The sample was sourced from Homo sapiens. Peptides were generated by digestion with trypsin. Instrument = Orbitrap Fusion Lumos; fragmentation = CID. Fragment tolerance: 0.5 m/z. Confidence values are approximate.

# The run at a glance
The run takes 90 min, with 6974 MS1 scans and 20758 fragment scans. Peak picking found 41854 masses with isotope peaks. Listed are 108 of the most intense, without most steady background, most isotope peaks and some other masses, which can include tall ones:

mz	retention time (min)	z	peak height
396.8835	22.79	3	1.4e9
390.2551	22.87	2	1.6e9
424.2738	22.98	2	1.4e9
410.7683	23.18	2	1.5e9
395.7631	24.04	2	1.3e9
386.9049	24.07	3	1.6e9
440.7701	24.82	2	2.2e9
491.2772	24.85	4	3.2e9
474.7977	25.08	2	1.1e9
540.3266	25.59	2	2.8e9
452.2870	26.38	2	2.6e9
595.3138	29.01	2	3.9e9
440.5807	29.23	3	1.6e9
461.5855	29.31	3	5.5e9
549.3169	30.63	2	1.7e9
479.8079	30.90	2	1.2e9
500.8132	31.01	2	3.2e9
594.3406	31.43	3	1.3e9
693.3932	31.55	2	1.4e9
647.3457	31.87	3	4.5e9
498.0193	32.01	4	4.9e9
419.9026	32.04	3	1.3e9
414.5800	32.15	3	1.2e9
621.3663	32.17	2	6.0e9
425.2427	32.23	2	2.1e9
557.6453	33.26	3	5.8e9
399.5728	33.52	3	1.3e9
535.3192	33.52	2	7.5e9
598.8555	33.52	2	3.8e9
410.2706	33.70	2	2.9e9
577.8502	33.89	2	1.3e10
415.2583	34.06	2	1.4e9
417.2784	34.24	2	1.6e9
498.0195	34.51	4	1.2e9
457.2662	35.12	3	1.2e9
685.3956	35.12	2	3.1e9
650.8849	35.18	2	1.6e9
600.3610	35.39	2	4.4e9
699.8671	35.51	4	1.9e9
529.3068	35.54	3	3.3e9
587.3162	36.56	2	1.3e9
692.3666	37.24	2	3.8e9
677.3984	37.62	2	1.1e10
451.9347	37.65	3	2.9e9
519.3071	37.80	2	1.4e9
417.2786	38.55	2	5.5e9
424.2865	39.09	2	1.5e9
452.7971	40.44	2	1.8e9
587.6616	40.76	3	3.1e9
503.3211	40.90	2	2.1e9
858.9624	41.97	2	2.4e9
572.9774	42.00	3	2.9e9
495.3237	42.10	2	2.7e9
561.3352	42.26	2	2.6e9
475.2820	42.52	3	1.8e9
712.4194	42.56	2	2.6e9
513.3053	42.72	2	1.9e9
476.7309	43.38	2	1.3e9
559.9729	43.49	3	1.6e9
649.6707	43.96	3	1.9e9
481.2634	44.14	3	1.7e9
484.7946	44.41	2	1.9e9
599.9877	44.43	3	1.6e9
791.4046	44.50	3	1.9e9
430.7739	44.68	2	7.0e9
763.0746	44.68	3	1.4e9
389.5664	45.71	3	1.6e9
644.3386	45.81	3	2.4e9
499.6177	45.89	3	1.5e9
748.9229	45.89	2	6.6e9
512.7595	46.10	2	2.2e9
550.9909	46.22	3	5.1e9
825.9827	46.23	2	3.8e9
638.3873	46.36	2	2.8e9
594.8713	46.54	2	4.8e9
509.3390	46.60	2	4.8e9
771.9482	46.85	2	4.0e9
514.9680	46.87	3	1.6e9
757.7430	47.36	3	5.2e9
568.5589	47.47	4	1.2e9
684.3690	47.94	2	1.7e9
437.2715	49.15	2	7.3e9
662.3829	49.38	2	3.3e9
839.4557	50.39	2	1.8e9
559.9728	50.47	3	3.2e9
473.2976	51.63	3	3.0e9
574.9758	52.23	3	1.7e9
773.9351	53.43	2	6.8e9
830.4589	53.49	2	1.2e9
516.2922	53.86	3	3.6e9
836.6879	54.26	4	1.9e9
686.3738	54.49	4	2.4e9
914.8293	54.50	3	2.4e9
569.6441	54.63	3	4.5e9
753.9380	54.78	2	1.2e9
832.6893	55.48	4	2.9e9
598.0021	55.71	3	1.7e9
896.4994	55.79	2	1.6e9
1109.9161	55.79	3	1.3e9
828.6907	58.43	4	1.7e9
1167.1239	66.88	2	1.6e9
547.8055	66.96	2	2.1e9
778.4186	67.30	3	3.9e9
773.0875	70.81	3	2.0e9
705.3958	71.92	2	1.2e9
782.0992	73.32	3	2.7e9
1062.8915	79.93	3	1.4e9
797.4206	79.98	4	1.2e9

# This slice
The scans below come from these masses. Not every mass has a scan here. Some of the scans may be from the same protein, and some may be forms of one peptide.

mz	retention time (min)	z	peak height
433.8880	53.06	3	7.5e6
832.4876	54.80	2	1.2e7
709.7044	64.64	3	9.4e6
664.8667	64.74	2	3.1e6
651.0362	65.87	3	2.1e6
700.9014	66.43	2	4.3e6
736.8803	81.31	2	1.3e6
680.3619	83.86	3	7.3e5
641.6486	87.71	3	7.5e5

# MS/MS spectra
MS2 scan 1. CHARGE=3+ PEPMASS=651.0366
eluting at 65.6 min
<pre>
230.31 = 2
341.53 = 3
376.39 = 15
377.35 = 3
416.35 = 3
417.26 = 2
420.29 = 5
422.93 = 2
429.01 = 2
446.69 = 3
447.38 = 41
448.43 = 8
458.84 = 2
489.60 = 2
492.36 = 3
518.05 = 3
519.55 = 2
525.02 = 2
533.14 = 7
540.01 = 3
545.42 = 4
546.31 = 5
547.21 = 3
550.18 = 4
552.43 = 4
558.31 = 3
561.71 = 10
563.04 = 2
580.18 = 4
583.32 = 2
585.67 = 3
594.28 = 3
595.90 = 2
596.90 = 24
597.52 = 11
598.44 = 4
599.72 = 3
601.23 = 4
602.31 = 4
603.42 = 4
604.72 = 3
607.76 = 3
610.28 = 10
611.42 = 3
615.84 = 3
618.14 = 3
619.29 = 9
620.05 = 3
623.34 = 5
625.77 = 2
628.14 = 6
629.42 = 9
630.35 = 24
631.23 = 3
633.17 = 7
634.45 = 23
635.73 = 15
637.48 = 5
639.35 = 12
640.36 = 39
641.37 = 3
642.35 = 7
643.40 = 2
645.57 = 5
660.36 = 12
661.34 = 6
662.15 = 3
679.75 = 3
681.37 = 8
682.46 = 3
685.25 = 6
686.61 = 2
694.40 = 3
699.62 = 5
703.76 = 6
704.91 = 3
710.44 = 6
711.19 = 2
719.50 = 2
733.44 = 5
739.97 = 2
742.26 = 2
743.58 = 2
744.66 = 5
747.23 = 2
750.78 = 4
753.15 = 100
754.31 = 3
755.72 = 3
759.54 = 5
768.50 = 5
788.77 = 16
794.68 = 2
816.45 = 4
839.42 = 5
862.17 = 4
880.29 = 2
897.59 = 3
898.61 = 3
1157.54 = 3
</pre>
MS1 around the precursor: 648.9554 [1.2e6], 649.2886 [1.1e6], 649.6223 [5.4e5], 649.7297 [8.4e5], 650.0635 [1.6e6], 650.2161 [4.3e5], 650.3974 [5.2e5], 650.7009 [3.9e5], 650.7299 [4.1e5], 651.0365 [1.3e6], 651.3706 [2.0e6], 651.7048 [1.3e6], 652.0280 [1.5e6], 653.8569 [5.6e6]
Peptide candidates:
1. [TMT6plex]-DTVTTGLM[Oxidation]GAVNVAK[TMT6plex] (high)
Marked peaks: 753.15: b13(2+), 447.38: y2, 596.90: b10(2+), 788.77: b14(2+), 376.39: y1, 660.36: y4, 561.71: b9(2+), 629.42: b4-NH3, 448.43: y2 M+1, 661.34: y4 M+1, 759.54: y5, 545.42: b3, 377.35: y1 M+1

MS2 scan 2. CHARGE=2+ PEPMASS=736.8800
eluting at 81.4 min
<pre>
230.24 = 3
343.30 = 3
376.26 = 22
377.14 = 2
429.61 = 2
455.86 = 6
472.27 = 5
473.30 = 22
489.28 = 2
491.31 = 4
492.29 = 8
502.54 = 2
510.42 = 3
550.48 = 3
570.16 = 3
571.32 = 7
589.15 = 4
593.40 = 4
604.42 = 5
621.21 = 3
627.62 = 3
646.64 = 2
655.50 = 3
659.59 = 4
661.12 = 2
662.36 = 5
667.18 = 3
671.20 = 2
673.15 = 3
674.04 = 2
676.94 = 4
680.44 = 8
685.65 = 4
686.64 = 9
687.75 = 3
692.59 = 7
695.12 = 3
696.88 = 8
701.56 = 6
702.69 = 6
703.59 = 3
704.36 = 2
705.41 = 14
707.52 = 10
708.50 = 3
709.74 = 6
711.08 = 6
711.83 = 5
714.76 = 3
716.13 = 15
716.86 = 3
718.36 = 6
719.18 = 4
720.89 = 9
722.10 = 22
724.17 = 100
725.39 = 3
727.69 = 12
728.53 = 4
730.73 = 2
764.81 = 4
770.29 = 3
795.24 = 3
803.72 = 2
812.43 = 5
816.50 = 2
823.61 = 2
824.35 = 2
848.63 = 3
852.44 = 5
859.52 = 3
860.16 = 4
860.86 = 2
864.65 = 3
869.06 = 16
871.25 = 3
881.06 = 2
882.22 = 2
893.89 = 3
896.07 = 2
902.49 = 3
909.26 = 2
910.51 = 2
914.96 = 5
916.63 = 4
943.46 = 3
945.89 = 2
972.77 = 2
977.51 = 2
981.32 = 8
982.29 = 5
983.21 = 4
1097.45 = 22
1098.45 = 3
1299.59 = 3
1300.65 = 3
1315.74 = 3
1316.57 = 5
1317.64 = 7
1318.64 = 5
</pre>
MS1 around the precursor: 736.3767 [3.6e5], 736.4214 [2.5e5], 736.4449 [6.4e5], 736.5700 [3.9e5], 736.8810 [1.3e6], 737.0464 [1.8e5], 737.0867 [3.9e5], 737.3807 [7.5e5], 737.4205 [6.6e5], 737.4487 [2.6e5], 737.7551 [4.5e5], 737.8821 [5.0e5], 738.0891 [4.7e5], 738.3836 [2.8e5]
Peptide candidates:
1. [TMT6plex]-FDEC[Methylthio]VLDK[TMT6plex] (high)
Marked peaks: 376.26: y1, 473.30: y2-H2O, 1097.45: b7, 869.06: b5, 727.69: p-H2O(2+), 492.29: b2, 852.44: y5, 604.42: y3, 491.31: y2, 1098.45: b7 M+1, 770.29: b4, 621.21: b3

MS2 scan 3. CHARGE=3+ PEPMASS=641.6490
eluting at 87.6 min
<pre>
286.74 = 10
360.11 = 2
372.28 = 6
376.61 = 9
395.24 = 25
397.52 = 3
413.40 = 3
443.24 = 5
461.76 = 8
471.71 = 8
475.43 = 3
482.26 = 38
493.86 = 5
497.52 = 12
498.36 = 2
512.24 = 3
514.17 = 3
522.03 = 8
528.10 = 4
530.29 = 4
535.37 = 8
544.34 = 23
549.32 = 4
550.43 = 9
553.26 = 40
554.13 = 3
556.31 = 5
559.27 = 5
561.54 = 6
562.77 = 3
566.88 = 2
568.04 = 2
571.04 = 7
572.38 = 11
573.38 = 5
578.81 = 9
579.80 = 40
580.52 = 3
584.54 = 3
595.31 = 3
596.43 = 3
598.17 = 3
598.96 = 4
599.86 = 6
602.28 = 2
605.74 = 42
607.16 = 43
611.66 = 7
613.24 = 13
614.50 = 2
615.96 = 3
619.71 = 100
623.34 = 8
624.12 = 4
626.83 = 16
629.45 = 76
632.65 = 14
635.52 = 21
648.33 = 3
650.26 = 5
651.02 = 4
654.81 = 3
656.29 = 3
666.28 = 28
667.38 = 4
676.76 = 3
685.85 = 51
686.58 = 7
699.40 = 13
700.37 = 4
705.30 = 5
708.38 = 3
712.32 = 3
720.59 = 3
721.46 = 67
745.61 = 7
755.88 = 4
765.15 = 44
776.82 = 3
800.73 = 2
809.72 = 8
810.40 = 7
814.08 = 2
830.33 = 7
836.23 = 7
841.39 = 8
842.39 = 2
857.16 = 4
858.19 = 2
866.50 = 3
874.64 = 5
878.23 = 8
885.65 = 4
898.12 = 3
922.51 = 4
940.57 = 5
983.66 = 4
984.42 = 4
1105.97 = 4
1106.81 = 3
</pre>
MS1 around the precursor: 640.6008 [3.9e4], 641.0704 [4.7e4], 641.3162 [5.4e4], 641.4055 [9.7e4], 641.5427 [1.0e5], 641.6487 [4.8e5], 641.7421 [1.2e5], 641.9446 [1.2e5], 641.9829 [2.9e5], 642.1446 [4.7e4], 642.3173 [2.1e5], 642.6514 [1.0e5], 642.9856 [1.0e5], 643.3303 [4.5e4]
Peptide candidates:
1. [TMT6plex]-AAPDDPSGFAVLASC[Methylthio]AR (high)
Marked peaks: 629.45: b11(2+), 721.46: b13(2+), 685.85: b12(2+), 765.15: b14(2+), 553.26: y5, 579.80: b10(2+), 482.26: y4, 666.28: y6, 395.24: y3, 544.34: b9(2+), 699.40: b5, 613.24: y12(2+), 372.28: b2, 940.57: b8, 700.37: b5 M+1, 667.38: y6 M+1, 554.13: y5 M+1, 648.33: y6-H2O

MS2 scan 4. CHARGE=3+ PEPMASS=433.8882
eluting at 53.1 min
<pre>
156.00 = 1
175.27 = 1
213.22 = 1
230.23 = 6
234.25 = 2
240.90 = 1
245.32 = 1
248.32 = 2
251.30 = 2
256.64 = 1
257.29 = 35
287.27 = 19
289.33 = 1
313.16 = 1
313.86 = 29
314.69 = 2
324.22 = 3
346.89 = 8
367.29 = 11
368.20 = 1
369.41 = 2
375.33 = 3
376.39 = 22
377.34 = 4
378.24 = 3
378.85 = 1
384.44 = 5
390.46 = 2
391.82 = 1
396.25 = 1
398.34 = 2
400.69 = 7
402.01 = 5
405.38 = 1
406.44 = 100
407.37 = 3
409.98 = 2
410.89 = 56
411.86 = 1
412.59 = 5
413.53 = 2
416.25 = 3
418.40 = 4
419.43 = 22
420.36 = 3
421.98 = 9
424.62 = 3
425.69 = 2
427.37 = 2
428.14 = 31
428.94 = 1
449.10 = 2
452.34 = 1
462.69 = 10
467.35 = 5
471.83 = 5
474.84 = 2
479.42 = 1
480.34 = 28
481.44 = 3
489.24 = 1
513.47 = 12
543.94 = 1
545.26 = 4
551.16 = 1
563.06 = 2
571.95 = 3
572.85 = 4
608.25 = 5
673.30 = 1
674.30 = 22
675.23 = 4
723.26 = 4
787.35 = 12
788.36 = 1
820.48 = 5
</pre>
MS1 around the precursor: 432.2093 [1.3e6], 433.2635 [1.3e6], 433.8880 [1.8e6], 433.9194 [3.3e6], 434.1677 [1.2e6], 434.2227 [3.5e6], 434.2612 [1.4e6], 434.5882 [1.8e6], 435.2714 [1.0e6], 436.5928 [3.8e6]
Peptide candidates:
1. [TMT6plex]-HLPDGNIC[Methylthio]R (high)
Marked peaks: 410.89: y7(2+), 428.14: p-H2O(3+), 480.34: b2, 674.30: b4-H2O, 367.29: b1, 346.89: b4(2+), 467.35: y8(2+), 820.48: y7, 608.25: y5, 723.26: y6, 675.23: b4-H2O M+1, 324.22: y2, 481.44: b2 M+1, 375.33: b5(2+), 368.20: b1 M+1

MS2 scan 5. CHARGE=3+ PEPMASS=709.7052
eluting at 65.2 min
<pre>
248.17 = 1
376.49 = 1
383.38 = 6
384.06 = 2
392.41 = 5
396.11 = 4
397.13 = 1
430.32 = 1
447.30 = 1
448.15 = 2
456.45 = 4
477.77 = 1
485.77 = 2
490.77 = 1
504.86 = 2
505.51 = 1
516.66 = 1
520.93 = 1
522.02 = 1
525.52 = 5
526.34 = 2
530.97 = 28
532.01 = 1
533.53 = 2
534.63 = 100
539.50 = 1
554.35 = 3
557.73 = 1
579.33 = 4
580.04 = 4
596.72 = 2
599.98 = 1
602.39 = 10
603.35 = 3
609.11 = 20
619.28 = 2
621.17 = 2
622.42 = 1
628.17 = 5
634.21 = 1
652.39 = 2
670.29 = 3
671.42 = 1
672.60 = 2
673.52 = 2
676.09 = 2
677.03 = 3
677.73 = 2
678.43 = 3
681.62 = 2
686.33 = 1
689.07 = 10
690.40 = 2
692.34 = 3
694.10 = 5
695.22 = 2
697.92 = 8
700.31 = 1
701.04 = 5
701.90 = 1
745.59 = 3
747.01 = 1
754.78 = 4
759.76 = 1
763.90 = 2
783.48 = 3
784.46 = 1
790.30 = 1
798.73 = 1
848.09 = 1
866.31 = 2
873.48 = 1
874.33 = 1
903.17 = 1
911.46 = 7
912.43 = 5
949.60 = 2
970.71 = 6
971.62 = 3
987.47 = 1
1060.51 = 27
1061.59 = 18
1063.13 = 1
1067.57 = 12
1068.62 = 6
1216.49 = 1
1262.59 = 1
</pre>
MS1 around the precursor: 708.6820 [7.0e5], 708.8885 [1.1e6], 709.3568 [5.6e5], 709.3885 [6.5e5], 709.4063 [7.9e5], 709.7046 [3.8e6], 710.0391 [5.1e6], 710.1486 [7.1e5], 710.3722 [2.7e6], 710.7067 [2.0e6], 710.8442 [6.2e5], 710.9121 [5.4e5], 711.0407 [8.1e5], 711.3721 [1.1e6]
Peptide candidates:
1. [TMT6plex]-AGGGPTLQC[Methylthio]PPPSSPEK[TMT6plex] (high)
Marked peaks: 534.63: y8(2+), 530.97: b9(2+), 1060.51: b9, 609.11: y9(2+), 1061.59: b9 M+1, 1067.57: y8, 602.39: y3, 911.46: b8, 1068.62: y8 M+1, 912.43: b8 M+1, 579.33: b10(2+), 456.45: b8(2+), 783.48: b7, 603.35: y3 M+1, 670.29: b6, 652.39: b6-H2O, 485.77: y7(2+), 784.46: b7 M+1, 671.42: b6 M+1

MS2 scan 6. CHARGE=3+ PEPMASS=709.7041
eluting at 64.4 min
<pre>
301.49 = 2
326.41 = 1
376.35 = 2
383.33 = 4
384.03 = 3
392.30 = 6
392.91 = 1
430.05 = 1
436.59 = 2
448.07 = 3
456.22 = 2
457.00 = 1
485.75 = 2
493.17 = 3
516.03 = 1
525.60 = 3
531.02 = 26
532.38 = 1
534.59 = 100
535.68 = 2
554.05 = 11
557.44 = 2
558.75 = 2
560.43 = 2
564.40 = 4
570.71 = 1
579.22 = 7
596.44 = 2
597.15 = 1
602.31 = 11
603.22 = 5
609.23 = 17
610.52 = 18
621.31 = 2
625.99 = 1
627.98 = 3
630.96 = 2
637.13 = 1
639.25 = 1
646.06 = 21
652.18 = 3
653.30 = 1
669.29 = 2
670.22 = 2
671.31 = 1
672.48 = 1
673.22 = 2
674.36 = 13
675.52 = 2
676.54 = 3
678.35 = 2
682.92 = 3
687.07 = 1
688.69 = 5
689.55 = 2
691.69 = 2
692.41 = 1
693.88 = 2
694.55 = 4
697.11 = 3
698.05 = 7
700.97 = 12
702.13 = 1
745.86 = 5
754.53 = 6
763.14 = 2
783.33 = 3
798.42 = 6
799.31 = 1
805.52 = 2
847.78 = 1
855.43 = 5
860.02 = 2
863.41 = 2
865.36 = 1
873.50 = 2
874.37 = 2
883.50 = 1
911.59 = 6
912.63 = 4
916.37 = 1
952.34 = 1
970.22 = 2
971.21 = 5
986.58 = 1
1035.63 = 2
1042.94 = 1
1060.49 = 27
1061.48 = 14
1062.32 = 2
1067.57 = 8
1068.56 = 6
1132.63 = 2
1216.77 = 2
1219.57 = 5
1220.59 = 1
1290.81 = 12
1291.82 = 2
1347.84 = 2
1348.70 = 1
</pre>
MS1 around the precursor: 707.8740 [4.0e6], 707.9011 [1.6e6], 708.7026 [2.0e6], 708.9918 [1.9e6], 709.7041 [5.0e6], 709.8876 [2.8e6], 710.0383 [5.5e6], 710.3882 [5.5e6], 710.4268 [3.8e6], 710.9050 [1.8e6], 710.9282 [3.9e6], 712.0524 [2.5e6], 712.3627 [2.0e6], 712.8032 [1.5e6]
Same precursor as scan 5. The peaks in common include that scan's b8(2+), b9, b9(2+), b10(2+), y3, y8, y8(2+) and y9(2+).
Peptide candidates:
1. [TMT6plex]-AGGGPTLQC[Methylthio]PPPSSPEK[TMT6plex] (high)
Marked peaks: 534.59: y8(2+), 1060.49: b9, 531.02: b9(2+), 609.23: y9(2+), 1061.48: b9 M+1, 602.31: y3, 1067.57: y8, 579.22: b10(2+), 1068.56: y8 M+1, 911.59: b8, 855.43: y6-H2O, 603.22: y3 M+1, 912.63: b8 M+1, 783.33: b7, 627.98: b11(2+), 676.54: b12(2+), 456.22: b8(2+), 670.22: b6

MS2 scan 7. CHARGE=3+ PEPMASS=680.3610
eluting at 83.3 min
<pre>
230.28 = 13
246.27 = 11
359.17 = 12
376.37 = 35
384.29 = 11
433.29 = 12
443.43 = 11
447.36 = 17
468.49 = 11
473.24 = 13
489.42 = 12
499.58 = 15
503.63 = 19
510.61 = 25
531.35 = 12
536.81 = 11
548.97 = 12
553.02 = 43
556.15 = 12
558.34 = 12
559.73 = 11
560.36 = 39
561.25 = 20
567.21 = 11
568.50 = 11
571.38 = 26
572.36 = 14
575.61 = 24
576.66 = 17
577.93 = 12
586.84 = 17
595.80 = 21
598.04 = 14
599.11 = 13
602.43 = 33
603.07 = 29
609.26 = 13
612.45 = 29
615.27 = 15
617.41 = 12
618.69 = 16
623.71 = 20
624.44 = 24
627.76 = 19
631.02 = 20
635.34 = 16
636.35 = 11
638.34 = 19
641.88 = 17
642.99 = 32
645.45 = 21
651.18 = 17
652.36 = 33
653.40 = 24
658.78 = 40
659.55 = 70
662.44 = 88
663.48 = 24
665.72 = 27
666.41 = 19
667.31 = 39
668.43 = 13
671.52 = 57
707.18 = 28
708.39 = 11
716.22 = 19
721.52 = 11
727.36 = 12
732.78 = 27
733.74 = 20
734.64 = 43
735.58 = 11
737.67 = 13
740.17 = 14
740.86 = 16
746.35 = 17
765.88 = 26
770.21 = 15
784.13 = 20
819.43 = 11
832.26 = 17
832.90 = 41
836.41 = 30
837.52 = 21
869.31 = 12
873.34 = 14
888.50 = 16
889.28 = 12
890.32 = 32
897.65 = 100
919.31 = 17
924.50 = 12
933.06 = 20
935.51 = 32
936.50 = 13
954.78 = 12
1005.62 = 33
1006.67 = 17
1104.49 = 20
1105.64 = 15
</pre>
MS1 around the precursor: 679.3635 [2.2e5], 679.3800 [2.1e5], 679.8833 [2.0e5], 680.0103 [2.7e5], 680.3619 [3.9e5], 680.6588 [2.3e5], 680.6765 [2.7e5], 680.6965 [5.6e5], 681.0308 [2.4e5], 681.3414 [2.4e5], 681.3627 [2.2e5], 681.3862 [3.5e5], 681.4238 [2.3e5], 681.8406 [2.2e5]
Peptide candidates:
1. [TMT6plex]-LGLVDYDVVEM[Oxidation]SNLAR (fairly high)
Marked peaks: 897.65: b14(2+), 553.02: b8(2+), 667.31: b10(2+), 560.36: y5, 602.43: b9(2+), 1005.62: b7, 935.51: y8, 836.41: y7, 612.45: b4, 933.06: b15(2+), 784.13: b12(2+), 1006.67: b7 M+1, 473.24: y4, 936.50: y8 M+1, 359.17: y3, 246.27: y2, 468.49: y8(2+), 819.43: y7-NH3

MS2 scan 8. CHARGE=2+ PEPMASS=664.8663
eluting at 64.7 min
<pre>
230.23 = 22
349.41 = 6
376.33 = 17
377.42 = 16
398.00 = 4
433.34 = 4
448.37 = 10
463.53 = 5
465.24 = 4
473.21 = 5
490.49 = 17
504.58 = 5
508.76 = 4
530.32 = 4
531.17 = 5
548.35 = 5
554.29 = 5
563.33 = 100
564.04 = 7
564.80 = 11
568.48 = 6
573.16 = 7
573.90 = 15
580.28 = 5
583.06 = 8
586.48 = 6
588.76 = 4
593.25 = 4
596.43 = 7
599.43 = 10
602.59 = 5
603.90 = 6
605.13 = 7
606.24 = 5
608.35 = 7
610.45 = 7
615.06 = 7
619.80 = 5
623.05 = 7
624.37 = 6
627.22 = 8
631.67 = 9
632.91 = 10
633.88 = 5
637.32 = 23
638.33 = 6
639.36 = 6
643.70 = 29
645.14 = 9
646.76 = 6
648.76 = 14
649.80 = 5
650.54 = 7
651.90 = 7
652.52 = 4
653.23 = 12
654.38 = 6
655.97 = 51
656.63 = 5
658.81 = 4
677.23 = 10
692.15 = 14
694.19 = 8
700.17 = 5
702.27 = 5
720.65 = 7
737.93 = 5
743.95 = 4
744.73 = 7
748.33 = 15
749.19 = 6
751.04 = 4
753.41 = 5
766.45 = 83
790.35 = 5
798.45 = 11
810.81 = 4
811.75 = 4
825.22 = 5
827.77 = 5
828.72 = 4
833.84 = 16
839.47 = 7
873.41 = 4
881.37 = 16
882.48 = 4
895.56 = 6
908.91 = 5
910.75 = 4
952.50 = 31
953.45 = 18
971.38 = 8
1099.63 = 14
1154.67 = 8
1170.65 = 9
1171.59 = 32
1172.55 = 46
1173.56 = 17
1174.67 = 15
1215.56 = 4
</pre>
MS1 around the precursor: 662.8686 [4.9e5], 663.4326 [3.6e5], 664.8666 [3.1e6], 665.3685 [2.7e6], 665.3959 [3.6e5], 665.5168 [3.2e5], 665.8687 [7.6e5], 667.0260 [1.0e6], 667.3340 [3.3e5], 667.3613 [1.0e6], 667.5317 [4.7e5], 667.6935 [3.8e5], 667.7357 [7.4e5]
Peptide candidates:
1. [TMT6plex]-FADEFNK[TMT6plex] (high)
Marked peaks: 563.33: b3, 766.45: y4, 655.97: p-H2O(2+), 952.50: y6, 637.32: y3, 376.33: y1, 490.49: y2, 881.37: y5, 692.15: b4, 448.37: b2, 839.47: b5, 638.33: y3 M+1, 882.48: y5 M+1

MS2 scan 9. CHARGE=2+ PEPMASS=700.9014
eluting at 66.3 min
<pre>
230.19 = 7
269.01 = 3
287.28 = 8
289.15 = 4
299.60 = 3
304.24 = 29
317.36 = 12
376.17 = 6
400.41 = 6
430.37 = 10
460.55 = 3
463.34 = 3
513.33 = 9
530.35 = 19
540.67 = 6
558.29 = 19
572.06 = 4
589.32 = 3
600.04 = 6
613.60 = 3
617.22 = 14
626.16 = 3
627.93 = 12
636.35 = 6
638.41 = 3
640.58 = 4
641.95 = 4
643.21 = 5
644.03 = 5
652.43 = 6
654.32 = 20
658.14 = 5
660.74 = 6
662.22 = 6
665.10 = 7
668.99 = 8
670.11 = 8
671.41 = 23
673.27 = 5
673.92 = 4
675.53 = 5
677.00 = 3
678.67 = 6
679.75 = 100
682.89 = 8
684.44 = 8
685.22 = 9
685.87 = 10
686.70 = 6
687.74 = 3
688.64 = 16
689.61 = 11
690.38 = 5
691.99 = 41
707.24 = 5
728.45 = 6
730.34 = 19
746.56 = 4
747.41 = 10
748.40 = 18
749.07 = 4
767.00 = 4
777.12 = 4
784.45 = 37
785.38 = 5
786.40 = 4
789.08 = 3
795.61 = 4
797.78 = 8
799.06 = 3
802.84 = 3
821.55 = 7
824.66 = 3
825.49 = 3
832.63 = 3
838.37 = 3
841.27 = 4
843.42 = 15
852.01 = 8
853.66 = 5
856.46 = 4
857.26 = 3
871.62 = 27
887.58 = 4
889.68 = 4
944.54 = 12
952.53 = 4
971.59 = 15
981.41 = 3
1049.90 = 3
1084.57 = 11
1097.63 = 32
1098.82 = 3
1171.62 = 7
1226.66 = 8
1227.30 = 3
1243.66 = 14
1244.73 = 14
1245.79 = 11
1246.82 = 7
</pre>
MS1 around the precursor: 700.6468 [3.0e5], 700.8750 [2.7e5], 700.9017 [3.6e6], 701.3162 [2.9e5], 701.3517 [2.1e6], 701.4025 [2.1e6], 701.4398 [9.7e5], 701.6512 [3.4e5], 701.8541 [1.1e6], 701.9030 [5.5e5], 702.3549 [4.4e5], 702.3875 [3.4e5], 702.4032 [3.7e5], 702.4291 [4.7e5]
Peptide candidates:
1. [TMT6plex]-SLQLLSPEER (high)
Marked peaks: 691.99: p-H2O(2+), 784.45: b5, 1097.63: b8, 304.24: y2, 871.62: b6, 671.41: b4, 654.32: b4-NH3, 530.35: a3, 730.34: y6, 558.29: b3, 971.59: y8, 843.42: y7, 617.22: y5, 317.36: b1, 1084.57: y9, 430.37: b2, 1226.66: b9, 785.38: b5 M+1, 289.15: a1, 1098.82: b8 M+1

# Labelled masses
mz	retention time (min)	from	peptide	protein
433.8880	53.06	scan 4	[TMT6plex]-HLPDGNIC[Methylthio]R	BPHL
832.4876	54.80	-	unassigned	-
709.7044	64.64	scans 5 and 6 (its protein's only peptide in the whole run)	[TMT6plex]-AGGGPTLQC[Methylthio]PPPSSPEK[TMT6plex]	MBOAT7 (rests on one peptide)
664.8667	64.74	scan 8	[TMT6plex]-FADEFNK[TMT6plex]	BPHL
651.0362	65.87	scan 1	[TMT6plex]-DTVTTGLM[Oxidation]GAVNVAK[TMT6plex]	PLIN4
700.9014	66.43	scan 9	[TMT6plex]-SLQLLSPEER	MOCS3
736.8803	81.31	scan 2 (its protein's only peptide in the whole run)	[TMT6plex]-FDEC[Methylthio]VLDK[TMT6plex]	NDUFA8 (rests on one peptide)
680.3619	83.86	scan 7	[TMT6plex]-LGLVDYDVVEM[Oxidation]SNLAR	MOCS3
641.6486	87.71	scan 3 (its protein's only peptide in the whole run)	[TMT6plex]-AAPDDPSGFAVLASC[Methylthio]AR	SHPK (rests on one peptide)

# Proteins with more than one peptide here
- Scans 4 and 8: 2 peptides of Serine hydrolase BPHL (BPHL, Q86WA6). These scans cover residues 218-226 and 278-284 of its 291 residues.
- Scans 7 and 9: 2 peptides of Adenylyltransferase and sulfurtransferase MOCS3 (MOCS3, O95396). These scans cover residues 109-124 and 326-335 of its 460 residues.